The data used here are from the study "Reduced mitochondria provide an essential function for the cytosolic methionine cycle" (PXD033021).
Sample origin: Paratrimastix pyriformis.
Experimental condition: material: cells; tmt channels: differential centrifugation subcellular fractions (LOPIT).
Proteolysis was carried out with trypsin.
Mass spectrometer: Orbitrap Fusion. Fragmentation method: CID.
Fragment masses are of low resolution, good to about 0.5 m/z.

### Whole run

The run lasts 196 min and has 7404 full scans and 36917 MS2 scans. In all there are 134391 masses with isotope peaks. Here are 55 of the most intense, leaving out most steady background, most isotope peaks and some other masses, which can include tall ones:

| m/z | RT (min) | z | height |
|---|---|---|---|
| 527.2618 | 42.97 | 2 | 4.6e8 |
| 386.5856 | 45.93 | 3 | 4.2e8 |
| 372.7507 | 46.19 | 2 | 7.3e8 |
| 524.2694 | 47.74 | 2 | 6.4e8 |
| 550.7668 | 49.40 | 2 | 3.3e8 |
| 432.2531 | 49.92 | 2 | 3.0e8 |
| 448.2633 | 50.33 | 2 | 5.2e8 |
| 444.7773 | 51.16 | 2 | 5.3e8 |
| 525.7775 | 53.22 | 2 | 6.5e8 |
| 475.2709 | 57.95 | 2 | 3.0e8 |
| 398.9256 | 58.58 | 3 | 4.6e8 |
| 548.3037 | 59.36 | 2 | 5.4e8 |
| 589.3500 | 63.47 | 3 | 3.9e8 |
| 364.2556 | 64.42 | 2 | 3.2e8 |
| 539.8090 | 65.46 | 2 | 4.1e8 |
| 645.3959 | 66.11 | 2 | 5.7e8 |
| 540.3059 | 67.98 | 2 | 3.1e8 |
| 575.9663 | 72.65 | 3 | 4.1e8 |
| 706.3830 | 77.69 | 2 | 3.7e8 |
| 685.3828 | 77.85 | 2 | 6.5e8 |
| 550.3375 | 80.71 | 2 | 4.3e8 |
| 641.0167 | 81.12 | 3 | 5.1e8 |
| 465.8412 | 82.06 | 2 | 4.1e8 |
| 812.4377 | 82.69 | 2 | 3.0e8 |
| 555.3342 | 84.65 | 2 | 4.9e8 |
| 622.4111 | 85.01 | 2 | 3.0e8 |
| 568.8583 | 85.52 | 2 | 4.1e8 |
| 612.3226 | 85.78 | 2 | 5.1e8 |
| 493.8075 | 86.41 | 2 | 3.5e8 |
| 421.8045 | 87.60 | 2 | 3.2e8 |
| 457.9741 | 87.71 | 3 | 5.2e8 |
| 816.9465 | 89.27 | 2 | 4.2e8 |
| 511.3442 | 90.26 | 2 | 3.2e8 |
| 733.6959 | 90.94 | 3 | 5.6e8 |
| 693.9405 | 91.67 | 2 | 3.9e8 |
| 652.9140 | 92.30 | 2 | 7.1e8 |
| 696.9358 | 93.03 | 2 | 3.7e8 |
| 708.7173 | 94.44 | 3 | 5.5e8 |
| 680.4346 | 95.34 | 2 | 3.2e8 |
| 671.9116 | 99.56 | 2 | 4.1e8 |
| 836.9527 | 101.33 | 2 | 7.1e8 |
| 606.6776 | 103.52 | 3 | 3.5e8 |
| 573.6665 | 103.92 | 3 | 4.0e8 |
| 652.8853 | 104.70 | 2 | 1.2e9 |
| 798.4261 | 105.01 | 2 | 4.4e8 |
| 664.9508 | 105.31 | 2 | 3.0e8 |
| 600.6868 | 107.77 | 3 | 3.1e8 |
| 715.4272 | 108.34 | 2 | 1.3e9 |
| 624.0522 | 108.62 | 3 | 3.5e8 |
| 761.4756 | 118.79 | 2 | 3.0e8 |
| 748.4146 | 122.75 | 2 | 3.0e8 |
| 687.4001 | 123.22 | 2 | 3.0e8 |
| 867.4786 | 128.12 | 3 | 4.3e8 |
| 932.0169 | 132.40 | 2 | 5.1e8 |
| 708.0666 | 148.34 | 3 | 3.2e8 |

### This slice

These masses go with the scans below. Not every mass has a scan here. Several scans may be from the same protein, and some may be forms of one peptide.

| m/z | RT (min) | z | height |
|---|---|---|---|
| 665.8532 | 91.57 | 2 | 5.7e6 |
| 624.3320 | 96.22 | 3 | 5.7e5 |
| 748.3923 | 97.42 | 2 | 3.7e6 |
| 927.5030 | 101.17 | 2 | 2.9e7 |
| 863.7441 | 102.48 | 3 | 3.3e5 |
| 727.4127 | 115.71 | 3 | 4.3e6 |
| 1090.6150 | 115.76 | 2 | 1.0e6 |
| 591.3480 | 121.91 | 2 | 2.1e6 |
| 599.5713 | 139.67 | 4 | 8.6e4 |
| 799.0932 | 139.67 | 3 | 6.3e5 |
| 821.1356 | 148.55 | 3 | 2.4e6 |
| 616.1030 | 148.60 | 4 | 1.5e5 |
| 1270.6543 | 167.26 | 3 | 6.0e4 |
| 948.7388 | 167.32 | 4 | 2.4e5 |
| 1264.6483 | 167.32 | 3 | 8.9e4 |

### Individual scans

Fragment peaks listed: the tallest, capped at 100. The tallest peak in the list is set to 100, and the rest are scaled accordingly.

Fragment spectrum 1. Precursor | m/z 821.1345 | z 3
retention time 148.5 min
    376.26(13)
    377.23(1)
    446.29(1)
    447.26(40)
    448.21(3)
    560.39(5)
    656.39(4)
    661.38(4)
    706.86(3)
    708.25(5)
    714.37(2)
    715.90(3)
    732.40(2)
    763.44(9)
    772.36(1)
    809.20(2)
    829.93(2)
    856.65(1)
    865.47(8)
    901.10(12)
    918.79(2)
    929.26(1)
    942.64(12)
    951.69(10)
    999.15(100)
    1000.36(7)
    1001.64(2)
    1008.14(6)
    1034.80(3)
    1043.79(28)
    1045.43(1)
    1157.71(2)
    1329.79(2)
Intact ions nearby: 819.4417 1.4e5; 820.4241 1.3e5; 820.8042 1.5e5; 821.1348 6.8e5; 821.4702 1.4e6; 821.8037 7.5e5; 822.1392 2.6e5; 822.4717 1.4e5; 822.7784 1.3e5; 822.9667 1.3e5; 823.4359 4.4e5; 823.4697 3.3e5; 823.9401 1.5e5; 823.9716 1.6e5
Peak assignments:
- 376.26: y1+ +K[TMT6plex]
- 447.26: y2+ +A
- 560.39: y3+ +I
- 661.38: y4+ +T
- 732.40: y5+ +A
- 1329.79: b11+
- 715.90: b12++ +T
- 865.47: b15++ +LDA
- 901.10: b16++ +A
- 951.69: b17++ +T
- 1008.14: b18++ +I
- 714.37: y5-H2O+
- 656.39: b11-H2O++
- 706.86: b12-H2O++
- 763.44: b13-H2O++
- 942.64: b17-H2O++
- 999.15: b18-H2O++
- 1043.79: b19++ or y19-H2O++
- 377.23: y1+ M+1
- 448.21: y2+ M+1
Candidate peptides:
1) [TMT6plex]-QEGTATNLLTATLDAATIAK[TMT6plex]: 0.90
From: Splicing factor U2AF 50 kDa subunit (PAPYR_10408, A0ABQ8UD87)

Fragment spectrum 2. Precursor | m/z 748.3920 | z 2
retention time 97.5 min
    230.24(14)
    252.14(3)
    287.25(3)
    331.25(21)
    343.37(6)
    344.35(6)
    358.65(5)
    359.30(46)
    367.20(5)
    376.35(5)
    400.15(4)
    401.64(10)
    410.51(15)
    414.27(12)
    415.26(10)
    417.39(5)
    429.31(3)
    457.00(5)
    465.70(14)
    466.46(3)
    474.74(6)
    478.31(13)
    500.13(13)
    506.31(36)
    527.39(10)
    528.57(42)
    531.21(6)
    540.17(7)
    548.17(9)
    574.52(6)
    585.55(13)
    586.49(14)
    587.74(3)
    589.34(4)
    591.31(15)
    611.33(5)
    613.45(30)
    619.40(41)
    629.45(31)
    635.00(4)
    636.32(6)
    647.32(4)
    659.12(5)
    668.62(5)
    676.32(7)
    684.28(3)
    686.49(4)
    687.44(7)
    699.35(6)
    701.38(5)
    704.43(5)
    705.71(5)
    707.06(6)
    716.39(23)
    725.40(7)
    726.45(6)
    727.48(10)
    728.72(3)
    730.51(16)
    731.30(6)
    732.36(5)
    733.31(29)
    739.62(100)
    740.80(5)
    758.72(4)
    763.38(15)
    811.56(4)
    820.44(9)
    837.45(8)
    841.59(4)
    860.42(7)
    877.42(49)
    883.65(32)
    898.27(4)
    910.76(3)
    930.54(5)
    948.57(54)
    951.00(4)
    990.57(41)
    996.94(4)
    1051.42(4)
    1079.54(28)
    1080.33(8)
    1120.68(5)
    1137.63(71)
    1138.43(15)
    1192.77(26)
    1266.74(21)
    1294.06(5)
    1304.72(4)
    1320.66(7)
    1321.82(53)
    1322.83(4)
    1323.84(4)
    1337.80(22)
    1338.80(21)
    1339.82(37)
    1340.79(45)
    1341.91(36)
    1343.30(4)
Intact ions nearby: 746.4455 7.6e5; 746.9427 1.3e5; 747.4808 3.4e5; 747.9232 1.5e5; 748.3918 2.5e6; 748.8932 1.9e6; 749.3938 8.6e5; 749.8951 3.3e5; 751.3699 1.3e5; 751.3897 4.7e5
Peak assignments:
- 417.39: y3+ +LER
- 676.32: y5+ +QM
- 763.38: y6+ +S
- 877.42: y7+ +N
- 990.57: y8+ +I
- 1137.63: y9+ +F
- 359.30: b1+ +[TMT6plex]-E
- 506.31: b2+ +F
- 619.40: b3+ +I
- 820.44: b5+ +NS
- 948.57: b6+ +Q
- 1079.54: b7+ +M
- 1192.77: b8+ +L
- 1321.82: b9+ +E
- 287.25: y2-NH3+
- 860.42: y7-NH3+
- 1120.68: y9-NH3+
- 716.39: b4-NH3+
- 930.54: b6-H2O+
- 1304.72: b9-NH3+
- 331.25: a1+
- 478.31: a2+
- 591.31: a3+
- 739.62: p-H2O++
- 1138.43: y9+ M+1
- 1322.83: b9+ M+1
Candidate peptides:
1) [TMT6plex]-EFINSQMLER: 0.99
From: Splicing factor U2AF 50 kDa subunit (PAPYR_10408, A0ABQ8UD87)

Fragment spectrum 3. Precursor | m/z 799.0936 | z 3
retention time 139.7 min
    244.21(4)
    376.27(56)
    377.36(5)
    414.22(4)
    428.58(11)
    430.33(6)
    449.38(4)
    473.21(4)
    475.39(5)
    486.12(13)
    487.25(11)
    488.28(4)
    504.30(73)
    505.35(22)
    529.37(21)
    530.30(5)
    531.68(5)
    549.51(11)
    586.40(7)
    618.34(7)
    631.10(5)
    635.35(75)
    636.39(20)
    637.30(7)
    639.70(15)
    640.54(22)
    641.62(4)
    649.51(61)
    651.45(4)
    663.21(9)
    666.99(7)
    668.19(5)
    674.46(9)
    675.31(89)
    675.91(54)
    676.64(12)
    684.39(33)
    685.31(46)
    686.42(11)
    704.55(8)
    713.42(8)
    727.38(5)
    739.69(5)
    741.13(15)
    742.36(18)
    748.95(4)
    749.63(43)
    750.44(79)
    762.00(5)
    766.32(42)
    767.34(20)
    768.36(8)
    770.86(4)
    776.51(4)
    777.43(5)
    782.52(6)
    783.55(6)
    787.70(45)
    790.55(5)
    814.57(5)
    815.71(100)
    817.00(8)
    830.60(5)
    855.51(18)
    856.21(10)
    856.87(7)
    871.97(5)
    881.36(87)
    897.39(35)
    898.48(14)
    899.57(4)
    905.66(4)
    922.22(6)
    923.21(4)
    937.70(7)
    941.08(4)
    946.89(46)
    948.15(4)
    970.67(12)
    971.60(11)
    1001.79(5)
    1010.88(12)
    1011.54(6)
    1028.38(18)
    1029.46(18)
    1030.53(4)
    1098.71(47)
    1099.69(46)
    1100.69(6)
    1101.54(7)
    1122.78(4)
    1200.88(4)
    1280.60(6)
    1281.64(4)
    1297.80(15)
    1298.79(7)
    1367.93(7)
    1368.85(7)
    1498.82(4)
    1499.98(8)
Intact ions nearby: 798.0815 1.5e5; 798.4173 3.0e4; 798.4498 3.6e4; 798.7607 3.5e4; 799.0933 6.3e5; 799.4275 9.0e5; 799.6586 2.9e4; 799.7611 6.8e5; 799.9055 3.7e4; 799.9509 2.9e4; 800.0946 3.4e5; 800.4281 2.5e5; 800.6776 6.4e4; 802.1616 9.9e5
Peak assignments:
- 376.27: y1+ +K[TMT6plex]
- 504.30: y2+ +Q
- 635.35: y3+ +M
- 766.32: y4+ +M
- 897.39: y5+ +M
- 1028.38: y6+ +M
- 1297.80: y9+ +PTA
- 649.51: y9++
- 713.42: y10++ +Q
- 770.86: y11++ +D
- 856.21: y13++ +GI
- 905.66: y14++ +V
- 430.33: b2+ +[TMT6plex]-SL
- 529.37: b3+ +V
- 586.40: b4+ +G
- 685.31: b5+ +V
- 742.36: b6+ +G
- 855.51: b7+ +I
- 970.67: b8+ +D
- 1098.71: b9+ +Q
- 1367.93: b12+ +PTA
- 684.39: b12++
- 1498.82: b13+ +M
- 749.63: b13++
- 815.71: b14++ +M
- 881.36: b15++ +M
- 946.89: b16++ +M
- 1010.88: b17++ +Q
- 618.34: y3-NH3+
- 704.55: y10-H2O++
- 675.31: b12-H2O++
- 741.13: b13-H2O++
- 377.36: y1+ M+1
- 505.35: y2+ M+1
- 530.30: b3+ M+1
- 636.39: y3+ M+1
- 686.42: b5+ M+1
- 767.34: y4+ M+1
- 898.48: y5+ M+1
- 1298.79: y9+ M+1
- 1368.85: b12+ M+1
Candidate peptides:
1) [TMT6plex]-SLVGVGIDQPTAMMMMQK[TMT6plex]: 0.99
From: Fascin-like domain-containing protein (PAPYR_8497, A0ABQ8UF56)

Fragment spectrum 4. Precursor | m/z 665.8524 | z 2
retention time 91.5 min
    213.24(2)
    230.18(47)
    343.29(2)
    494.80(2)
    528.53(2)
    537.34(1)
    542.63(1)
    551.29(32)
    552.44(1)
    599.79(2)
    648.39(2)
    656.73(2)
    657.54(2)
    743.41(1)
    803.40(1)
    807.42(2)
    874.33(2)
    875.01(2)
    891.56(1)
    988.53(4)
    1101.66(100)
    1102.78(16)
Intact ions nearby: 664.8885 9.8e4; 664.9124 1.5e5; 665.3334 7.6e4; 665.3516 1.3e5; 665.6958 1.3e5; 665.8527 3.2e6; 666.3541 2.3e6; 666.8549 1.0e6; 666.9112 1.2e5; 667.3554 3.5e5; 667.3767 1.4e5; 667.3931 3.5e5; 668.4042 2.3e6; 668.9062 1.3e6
Peak assignments:
- 230.18: y2+ +PN
- 343.29: y3+ +I
- 528.53: b3+ +[TMT6plex]-VAQ
- 743.41: b6+ +TGG
- 874.33: b7+ +M
- 988.53: b8+ +N
- 1101.66: b9+ +I
- 656.73: p-H2O++
- 1102.78: b9+ M+1
Candidate peptides:
1) [TMT6plex]-VAQTGGMNIPN: 0.99
From: Fascin-like domain-containing protein (PAPYR_8497, A0ABQ8UF56)

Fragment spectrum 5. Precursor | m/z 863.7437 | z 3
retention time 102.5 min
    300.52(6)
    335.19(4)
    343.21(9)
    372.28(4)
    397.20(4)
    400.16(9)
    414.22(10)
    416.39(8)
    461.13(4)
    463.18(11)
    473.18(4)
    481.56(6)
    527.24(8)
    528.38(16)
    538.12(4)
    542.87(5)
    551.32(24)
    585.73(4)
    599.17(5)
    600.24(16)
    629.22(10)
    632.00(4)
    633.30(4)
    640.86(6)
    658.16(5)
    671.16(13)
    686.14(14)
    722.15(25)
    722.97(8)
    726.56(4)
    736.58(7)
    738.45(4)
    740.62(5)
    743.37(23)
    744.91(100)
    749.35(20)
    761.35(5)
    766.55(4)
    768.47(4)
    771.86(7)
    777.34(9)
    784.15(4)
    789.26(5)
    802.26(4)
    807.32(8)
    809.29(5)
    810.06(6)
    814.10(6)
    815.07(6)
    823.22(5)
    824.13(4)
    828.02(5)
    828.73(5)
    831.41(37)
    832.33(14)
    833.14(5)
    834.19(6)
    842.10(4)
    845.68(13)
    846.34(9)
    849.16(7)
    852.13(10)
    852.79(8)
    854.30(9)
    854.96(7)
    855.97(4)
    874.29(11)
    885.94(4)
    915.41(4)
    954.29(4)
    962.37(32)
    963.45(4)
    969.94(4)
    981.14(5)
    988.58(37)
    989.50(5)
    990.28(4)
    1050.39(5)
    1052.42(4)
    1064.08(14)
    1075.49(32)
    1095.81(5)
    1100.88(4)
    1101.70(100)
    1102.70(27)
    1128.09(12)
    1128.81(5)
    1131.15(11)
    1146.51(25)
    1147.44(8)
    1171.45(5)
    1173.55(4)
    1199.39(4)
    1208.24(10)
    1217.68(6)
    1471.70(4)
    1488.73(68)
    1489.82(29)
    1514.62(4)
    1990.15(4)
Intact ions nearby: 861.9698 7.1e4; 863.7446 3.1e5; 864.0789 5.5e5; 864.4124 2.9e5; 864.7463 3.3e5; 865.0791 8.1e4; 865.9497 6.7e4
Compared with scan 4, this peptide measures about 1258.52 Da heavier. Recurring here: that scan's b3+, b6+, b7+, b8+ and b9+. Shifted by that mass: scan 4's y2+ to 1488.73 (y12+ here).
Peak assignments:
- 335.19: y2+ +C[Carbamidomethyl]R
- 463.18: y3+ +Q
- 600.24: y4+ +H
- 671.16: y5+ +A
- 831.41: y6+ +C[Carbamidomethyl]
- 416.39: y6++
- 962.37: y7+ +M
- 1075.49: y8+ +L
- 1146.51: y9+ +A
- 1488.73: y12+ +PNM
- 744.91: y12++
- 981.14: y17++
- 1131.15: y20++ +AQT
- 400.16: b2+ +[TMT6plex]-VA
- 528.38: b3+ +Q
- 629.22: b4+ +T
- 743.37: b6+ +GG
- 874.29: b7+ +M
- 988.58: b8+ +N
- 1101.70: b9+ +I
- 551.32: b9++
- 722.15: b12++ +PNM
- 1514.62: b13+ +A
- 1990.15: b17+
- 1064.08: b18++ +H
- 1128.09: b19++ +Q
- 1208.24: b20++ +C[Carbamidomethyl]
- 846.34: a7+
- 832.33: y6+ M+1
- 963.45: y7+ M+1
- 989.50: b8+ M+1
- 1102.70: b9+ M+1
- 1147.44: y9+ M+1
- 1489.82: y12+ M+1
Candidate peptides:
1) [TMT6plex]-VAQTGGMNIPNMALMC[Carbamidomethyl]AHQC[Carbamidomethyl]R: 0.99
From: Fascin-like domain-containing protein (PAPYR_8497, A0ABQ8UF56)

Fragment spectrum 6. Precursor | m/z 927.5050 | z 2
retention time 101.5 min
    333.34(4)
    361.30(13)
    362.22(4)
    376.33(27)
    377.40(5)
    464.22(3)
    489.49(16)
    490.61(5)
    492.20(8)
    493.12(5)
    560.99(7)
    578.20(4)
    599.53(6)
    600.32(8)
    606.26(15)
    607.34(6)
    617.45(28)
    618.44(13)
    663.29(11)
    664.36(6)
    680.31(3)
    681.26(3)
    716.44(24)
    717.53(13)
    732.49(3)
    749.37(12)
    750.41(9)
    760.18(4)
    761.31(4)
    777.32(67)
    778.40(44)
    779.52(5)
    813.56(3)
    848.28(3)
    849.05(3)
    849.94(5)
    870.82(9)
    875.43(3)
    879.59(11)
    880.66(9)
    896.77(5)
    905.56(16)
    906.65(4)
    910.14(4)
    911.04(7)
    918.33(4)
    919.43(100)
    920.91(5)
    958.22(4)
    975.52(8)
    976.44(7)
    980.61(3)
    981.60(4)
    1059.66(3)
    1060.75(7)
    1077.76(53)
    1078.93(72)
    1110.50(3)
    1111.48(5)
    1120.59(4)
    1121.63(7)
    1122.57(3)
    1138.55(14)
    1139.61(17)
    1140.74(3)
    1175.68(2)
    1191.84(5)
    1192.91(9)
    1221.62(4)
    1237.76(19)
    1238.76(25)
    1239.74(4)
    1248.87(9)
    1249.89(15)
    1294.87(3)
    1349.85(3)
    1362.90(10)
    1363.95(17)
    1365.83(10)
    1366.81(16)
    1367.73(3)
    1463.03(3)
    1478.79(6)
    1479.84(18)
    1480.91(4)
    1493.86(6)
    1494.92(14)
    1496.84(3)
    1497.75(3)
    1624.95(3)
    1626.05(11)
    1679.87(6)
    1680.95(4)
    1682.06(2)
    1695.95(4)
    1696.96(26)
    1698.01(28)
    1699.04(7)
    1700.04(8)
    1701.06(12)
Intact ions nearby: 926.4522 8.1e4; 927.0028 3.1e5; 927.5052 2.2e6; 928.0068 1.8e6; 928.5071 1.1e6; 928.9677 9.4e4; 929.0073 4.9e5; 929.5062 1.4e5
Peak assignments:
- 376.33: y1+ +K[TMT6plex]
- 489.49: y2+ +L
- 617.45: y3+ +Q
- 716.44: y4+ +V
- 879.59: y5+ +Y
- 980.61: y6+ +T
- 1077.76: y7+ +P
- 1191.84: y8+ +N
- 1248.87: y9+ +G
- 1362.90: y10+ +N
- 1493.86: y11+ +M
- 361.30: b1+ +[TMT6plex]-M
- 492.20: b2+ +M
- 606.26: b3+ +N
- 663.29: b4+ +G
- 777.32: b5+ +N
- 975.52: b7+ +PT
- 1138.55: b8+ +Y
- 1237.76: b9+ +V
- 1365.83: b10+ +Q
- 1478.79: b11+ +L
- 599.53: y3-H2O+
- 600.32: y3-NH3+
- 1059.66: y7-H2O+
- 1060.75: y7-NH3+
- 1120.59: b8-H2O+
- 1121.63: b8-NH3+
- 333.34: a1+
- 464.22: a2+
- 578.20: a3+
- 749.37: a5+
- 919.43: p-NH3++
- 362.22: b1+ M+1
- 377.40: y1+ M+1
- 490.61: y2+ M+1
- 607.34: b3+ M+1
- 618.44: y3+ M+1
- 664.36: b4+ M+1
- 717.53: y4+ M+1
- 778.40: b5+ M+1
- 1122.57: b8-NH3+ M+1
Candidate peptides:
1) [TMT6plex]-MMNGNPTYVQLK[TMT6plex]: 0.99
From: Fascin-like domain-containing protein (PAPYR_8497, A0ABQ8UF56)

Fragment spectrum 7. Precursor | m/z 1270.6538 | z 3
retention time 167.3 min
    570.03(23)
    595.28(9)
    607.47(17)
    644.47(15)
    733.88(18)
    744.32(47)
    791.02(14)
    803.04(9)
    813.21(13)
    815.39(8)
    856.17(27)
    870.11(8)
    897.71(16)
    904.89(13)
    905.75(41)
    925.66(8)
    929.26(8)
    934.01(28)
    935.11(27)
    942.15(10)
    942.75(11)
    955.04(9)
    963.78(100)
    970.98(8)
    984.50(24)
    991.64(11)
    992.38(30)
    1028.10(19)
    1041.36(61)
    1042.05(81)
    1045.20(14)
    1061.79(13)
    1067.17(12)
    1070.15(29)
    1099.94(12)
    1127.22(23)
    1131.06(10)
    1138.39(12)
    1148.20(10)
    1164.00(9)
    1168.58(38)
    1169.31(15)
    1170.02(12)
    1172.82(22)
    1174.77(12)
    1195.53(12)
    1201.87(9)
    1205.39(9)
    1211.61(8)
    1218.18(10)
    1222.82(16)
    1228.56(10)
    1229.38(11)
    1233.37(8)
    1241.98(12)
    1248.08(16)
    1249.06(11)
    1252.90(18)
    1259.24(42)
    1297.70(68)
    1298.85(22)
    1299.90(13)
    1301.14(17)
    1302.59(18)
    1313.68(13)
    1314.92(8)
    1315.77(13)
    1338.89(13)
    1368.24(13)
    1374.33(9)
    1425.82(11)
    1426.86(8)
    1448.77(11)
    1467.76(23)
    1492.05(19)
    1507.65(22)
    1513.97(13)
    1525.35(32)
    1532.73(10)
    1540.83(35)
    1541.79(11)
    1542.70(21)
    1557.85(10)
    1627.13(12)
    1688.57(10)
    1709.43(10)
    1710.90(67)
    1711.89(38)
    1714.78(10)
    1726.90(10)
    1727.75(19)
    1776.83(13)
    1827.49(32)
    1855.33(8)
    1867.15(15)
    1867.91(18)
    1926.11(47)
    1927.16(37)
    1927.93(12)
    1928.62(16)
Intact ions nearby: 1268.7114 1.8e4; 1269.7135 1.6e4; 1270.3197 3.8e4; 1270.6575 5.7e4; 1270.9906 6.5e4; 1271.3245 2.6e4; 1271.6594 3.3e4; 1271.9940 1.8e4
Peak assignments:
- 1313.68: y9+
- 1726.90: y13+
- 942.15: y15++ +GV
- 991.64: y16++ +V
- 1532.73: y26++
- 744.32: b5+
- 1168.58: b9+
- 1926.11: b16+
- 963.78: b16++
- 992.38: b17++ +G
- 1042.05: b18++ +V
- 1070.15: b19++ +G
- 1248.08: b22++ +IDQ
- 1448.77: b12-H2O+
- 1927.16: b16+ M+1
Candidate peptides:
1) [TMT6plex]-DGQLTPVEVVQAC[Carbamidomethyl]SLVGVGIDQPTAM[Oxidation]MMMQK[TMT6plex] picked at isotope +2: 0.25
2) [TMT6plex]-DGQLTPVEVVQAC[Carbamidomethyl]SLVGVGIDQPTAMMMM[Oxidation]QK[TMT6plex] picked at isotope +2: 0.05
3) [TMT6plex]-DGQLTPVEVVQAC[Carbamidomethyl]SLVGVGIDQPTAMMM[Oxidation]MQK[TMT6plex] picked at isotope +2: 0.05
4) something unlisted: 0.65
Positional isomers that this scan does not fully resolve.
From: Fascin-like domain-containing protein (PAPYR_8497, A0ABQ8UF56), if the peptide is right

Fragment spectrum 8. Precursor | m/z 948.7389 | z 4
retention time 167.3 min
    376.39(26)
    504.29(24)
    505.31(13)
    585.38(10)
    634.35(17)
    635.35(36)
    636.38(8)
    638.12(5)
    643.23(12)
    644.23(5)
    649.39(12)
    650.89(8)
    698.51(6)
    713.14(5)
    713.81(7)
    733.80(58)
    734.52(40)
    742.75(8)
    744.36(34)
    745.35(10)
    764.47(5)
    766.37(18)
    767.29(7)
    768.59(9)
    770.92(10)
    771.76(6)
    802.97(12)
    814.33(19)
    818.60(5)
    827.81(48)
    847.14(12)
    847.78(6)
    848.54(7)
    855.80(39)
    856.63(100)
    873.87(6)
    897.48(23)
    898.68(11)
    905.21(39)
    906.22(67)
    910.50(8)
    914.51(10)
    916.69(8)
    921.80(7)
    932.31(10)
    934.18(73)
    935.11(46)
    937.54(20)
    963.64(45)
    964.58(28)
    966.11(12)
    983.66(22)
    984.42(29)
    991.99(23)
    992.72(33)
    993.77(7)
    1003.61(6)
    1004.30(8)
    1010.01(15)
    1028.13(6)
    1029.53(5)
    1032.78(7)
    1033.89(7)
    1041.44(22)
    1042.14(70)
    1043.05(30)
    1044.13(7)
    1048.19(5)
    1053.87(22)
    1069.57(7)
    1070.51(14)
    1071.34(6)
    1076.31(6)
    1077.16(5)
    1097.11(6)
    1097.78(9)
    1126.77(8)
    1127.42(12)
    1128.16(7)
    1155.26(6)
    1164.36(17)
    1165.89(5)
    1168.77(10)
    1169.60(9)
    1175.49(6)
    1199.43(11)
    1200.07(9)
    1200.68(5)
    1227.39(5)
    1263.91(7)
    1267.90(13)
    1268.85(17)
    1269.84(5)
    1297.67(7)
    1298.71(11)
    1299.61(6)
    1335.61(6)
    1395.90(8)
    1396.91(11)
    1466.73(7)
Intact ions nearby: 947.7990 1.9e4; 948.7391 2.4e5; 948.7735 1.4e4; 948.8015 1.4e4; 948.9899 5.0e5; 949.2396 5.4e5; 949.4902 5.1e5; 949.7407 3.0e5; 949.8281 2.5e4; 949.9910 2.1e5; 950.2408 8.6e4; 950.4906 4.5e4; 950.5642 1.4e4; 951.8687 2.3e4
Relative to scan 3, this peptide measures about 1396.67 Da heavier. The peaks in common include that scan's y1+, y2+, y3+, y4+, y5+, y9+, y9++ and y11++.
Peak assignments:
- 376.39: y1+ +K[TMT6plex]
- 504.29: y2+ +Q
- 635.35: y3+ +M
- 766.37: y4+ +M
- 897.48: y5+ +M
- 1200.68: y8+ +TAM
- 1297.67: y9+ +P
- 649.39: y9++
- 770.92: y11++ +DQ
- 934.18: y15++
- 983.66: y16++ +V
- 1199.43: y20++
- 643.23: b4+
- 744.36: b5+ +T
- 1069.57: b8+ +PVE
- 1168.77: b9+ +V
- 1395.90: b11+ +VQ
- 1466.73: b12+ +A
- 963.64: b16++
- 991.99: b17++ +G
- 1041.44: b18++ +V
- 1070.51: b19++ +G
- 1126.77: b20++ +I
- 636.38: y3+ M+1
- 644.23: b4+ M+1
- 745.35: b5+ M+1
- 767.29: y4+ M+1
- 1169.60: b9+ M+1
Candidate peptides:
1) [TMT6plex]-DGQLTPVEVVQAC[Carbamidomethyl]SLVGVGIDQPTAMMMMQK[TMT6plex]: 0.99
From: Fascin-like domain-containing protein (PAPYR_8497, A0ABQ8UF56)

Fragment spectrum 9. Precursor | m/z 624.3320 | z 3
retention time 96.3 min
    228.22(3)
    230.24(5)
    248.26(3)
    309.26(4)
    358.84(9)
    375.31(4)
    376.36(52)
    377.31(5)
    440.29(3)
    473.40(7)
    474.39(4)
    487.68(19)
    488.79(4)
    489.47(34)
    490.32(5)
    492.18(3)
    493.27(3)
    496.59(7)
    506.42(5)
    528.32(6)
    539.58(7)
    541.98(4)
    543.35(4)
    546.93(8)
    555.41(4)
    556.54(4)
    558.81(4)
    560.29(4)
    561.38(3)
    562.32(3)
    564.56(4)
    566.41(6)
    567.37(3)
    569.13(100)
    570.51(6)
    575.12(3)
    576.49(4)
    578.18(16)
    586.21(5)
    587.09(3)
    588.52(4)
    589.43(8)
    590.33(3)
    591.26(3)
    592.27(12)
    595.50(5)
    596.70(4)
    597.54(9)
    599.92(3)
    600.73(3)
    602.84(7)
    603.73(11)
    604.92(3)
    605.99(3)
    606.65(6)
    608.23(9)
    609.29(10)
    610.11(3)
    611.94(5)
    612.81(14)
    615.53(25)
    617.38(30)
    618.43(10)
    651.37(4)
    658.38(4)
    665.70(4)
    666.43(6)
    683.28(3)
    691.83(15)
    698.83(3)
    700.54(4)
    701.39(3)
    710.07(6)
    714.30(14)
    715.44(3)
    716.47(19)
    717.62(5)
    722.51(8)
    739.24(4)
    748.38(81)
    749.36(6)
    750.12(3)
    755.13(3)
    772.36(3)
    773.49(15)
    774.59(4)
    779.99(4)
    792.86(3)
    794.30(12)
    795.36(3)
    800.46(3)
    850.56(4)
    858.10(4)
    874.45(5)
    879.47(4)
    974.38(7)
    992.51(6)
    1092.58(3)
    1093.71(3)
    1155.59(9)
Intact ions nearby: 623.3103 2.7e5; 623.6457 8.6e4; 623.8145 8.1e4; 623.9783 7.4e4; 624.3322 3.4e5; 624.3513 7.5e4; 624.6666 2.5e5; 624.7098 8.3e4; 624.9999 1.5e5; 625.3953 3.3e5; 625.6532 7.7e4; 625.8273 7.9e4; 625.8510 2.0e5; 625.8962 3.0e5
Against scan 6, the neutral mass is about 16.98 Da heavier. Shared peaks include scan 6's y1+, y2+, y3+ and y4+. Shifted by that mass: scan 6's b5+ to 794.30, b7+ to 992.51, b8+ to 1155.59.
Peak assignments:
- 376.36: y1+ +K[TMT6plex]
- 489.47: y2+ +L
- 617.38: y3+ +Q
- 716.47: y4+ +V
- 358.84: y4++
- 794.30: b5+
- 992.51: b7+ +PT
- 1155.59: b8+ +Y
- 578.18: b8++
- 691.83: b10++ +VQ
- 748.38: b11++ +L
- 487.68: b7-H2O++
- 569.13: b8-H2O++
- 377.31: y1+ M+1
- 618.43: y3+ M+1
- 717.62: y4+ M+1
- 795.36: b5+ M+1
Candidate peptides:
1) [TMT6plex]-MM[Oxidation]N[Deamidated]GNPTYVQLK[TMT6plex]: 0.80
2) [TMT6plex]-M[Oxidation]MN[Deamidated]GNPTYVQLK[TMT6plex]: 0.15
Positional isomers that this scan does not fully resolve.
From: Fascin-like domain-containing protein (PAPYR_8497, A0ABQ8UF56)

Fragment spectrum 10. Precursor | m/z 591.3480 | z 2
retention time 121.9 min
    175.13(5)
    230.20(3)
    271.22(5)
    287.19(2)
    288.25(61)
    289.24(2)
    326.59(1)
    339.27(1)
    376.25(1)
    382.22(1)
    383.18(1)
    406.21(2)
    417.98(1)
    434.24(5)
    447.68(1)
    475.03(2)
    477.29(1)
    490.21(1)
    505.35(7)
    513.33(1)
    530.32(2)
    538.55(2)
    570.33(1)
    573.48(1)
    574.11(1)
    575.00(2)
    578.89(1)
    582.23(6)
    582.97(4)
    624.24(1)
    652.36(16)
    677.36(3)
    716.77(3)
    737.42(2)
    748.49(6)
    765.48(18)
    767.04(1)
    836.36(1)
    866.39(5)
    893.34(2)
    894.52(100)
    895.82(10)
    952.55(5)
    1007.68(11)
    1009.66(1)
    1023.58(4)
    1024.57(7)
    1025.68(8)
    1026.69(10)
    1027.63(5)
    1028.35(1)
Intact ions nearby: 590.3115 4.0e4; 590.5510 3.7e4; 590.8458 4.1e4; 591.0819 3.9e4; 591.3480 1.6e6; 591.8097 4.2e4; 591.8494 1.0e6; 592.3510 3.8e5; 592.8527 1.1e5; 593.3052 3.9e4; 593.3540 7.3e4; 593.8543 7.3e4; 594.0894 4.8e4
Peak assignments:
- 175.13: y1+ +R
- 288.25: y2+ +L
- 530.32: y4+ +IE
- 677.36: y5+ +F
- 748.49: y6+ +A
- 287.19: b1+ +[TMT6plex]-G
- 434.24: b2+ +F
- 505.35: b3+ +A
- 652.36: b4+ +F
- 765.48: b5+ +I
- 894.52: b6+ +E
- 1007.68: b7+ +L
- 271.22: y2-NH3+
- 406.21: a2+
- 737.42: a5+
Candidate peptides:
1) [TMT6plex]-GFAFIELR: 0.99
From: Splicing factor U2AF 50 kDa subunit (PAPYR_10408, A0ABQ8UD87)

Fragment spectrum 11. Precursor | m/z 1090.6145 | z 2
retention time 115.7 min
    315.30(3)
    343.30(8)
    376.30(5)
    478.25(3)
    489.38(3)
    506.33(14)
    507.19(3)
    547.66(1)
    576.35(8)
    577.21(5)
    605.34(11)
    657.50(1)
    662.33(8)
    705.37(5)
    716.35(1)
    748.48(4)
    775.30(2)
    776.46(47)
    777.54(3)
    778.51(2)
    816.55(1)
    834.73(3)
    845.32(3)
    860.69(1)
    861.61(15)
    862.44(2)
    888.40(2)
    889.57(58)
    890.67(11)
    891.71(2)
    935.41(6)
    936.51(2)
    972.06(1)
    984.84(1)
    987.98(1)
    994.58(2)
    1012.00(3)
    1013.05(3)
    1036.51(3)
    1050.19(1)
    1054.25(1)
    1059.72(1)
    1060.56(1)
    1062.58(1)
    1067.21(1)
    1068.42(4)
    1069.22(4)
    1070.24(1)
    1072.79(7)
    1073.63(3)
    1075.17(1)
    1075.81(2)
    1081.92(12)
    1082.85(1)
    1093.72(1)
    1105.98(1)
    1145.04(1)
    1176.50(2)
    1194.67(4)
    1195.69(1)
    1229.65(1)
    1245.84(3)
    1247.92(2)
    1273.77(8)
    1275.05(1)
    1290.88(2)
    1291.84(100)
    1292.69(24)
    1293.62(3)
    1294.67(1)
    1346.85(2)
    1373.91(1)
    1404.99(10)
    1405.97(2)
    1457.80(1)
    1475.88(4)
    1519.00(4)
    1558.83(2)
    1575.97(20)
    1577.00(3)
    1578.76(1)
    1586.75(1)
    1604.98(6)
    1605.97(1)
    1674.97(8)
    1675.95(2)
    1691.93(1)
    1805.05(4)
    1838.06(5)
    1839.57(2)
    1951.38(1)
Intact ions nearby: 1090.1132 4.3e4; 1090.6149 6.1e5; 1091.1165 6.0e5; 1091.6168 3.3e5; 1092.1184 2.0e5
Peak assignments:
- 376.30: y1+ +K[TMT6plex]
- 489.38: y2+ +L
- 576.35: y3+ +S
- 705.37: y4+ +E
- 834.73: y5+ +E
- 935.41: y6+ +T
- 1036.51: y7+ +T
- 1194.67: y9+ +TG
- 1291.84: y10+ +P
- 1404.99: y11+ +I
- 1519.00: y12+ +N
- 1575.97: y13+ +G
- 1838.06: y15+ +YV
- 343.30: b1+ +[TMT6plex]-L
- 506.33: b2+ +Y
- 605.34: b3+ +V
- 662.33: b4+ +G
- 776.46: b5+ +N
- 889.57: b6+ +I
- 1245.84: b10+
- 1475.88: b12+ +TE
- 1604.98: b13+ +E
- 1805.05: b15+ +SL
- 1075.81: y8-H2O+
- 1273.77: y10-H2O+
- 315.30: a1+
- 478.25: a2+
- 748.48: a5+
- 861.61: a6+
- 1081.92: p-H2O++
- 507.19: b2+ M+1
- 777.54: b5+ M+1
- 890.67: b6+ M+1
- 936.51: y6+ M+1
- 1195.69: y9+ M+1
- 1292.69: y10+ M+1
- 1405.97: y11+ M+1
- 1577.00: y13+ M+1
- 1605.97: b13+ M+1
Candidate peptides:
1) [TMT6plex]-LYVGNIPTGTTEESLK[TMT6plex]: 0.99
From: Splicing factor U2AF 50 kDa subunit (PAPYR_10408, A0ABQ8UD87)

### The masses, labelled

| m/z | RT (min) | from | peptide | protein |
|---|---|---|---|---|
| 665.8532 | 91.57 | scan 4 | [TMT6plex]-VAQTGGMNIPN | Fascin-like domain-containing protein (A0ABQ8UF56) |
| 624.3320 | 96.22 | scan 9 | [TMT6plex]-MM[Oxidation]N[Deamidated]GNPTYVQLK[TMT6plex] (site uncertain) | Fascin-like domain-containing protein (A0ABQ8UF56) |
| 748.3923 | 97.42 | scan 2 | [TMT6plex]-EFINSQMLER | Splicing factor U2AF 50 kDa subunit (A0ABQ8UD87) |
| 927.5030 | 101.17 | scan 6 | [TMT6plex]-MMNGNPTYVQLK[TMT6plex] | Fascin-like domain-containing protein (A0ABQ8UF56) |
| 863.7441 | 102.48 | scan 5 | [TMT6plex]-VAQTGGMNIPNMALMC[Carbamidomethyl]AHQC[Carbamidomethyl]R | Fascin-like domain-containing protein (A0ABQ8UF56) |
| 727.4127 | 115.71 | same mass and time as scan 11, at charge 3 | [TMT6plex]-LYVGNIPTGTTEESLK[TMT6plex] | Splicing factor U2AF 50 kDa subunit (A0ABQ8UD87) |
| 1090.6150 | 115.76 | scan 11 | [TMT6plex]-LYVGNIPTGTTEESLK[TMT6plex] | Splicing factor U2AF 50 kDa subunit (A0ABQ8UD87) |
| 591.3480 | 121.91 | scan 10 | [TMT6plex]-GFAFIELR | Splicing factor U2AF 50 kDa subunit (A0ABQ8UD87) |
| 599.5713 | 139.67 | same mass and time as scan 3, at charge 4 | [TMT6plex]-SLVGVGIDQPTAMMMMQK[TMT6plex] | Fascin-like domain-containing protein (A0ABQ8UF56) |
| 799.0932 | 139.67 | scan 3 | [TMT6plex]-SLVGVGIDQPTAMMMMQK[TMT6plex] | Fascin-like domain-containing protein (A0ABQ8UF56) |
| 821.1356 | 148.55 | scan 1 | [TMT6plex]-QEGTATNLLTATLDAATIAK[TMT6plex] | Splicing factor U2AF 50 kDa subunit (A0ABQ8UD87) |
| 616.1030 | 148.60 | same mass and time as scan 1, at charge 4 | [TMT6plex]-QEGTATNLLTATLDAATIAK[TMT6plex] | Splicing factor U2AF 50 kDa subunit (A0ABQ8UD87) |
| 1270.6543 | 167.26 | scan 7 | [TMT6plex]-DGQLTPVEVVQAC[Carbamidomethyl]SLVGVGIDQPTAM[Oxidation]MMMQK[TMT6plex] picked at isotope +2 (only a guess) | Fascin-like domain-containing protein (A0ABQ8UF56), if the peptide is right |
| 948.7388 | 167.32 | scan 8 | [TMT6plex]-DGQLTPVEVVQAC[Carbamidomethyl]SLVGVGIDQPTAMMMMQK[TMT6plex] | Fascin-like domain-containing protein (A0ABQ8UF56) |
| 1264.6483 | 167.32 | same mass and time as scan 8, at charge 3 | [TMT6plex]-DGQLTPVEVVQAC[Carbamidomethyl]SLVGVGIDQPTAMMMMQK[TMT6plex] | Fascin-like domain-containing protein (A0ABQ8UF56) |

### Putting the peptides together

- Scans 1, 2, 10 and 11: 4 peptides of Splicing factor U2AF 50 kDa subunit (PAPYR_10408, A0ABQ8UD87). These scans cover residues 241-266, 286-293 and 538-557 of its 701 residues.
- Scans 3, 4, 5, 6, 8 and 9: 5 peptides of Fascin-like domain-containing protein (PAPYR_8497, A0ABQ8UF56). These scans cover residues 26-89 of its 493 residues. Scan 7 may belong here too.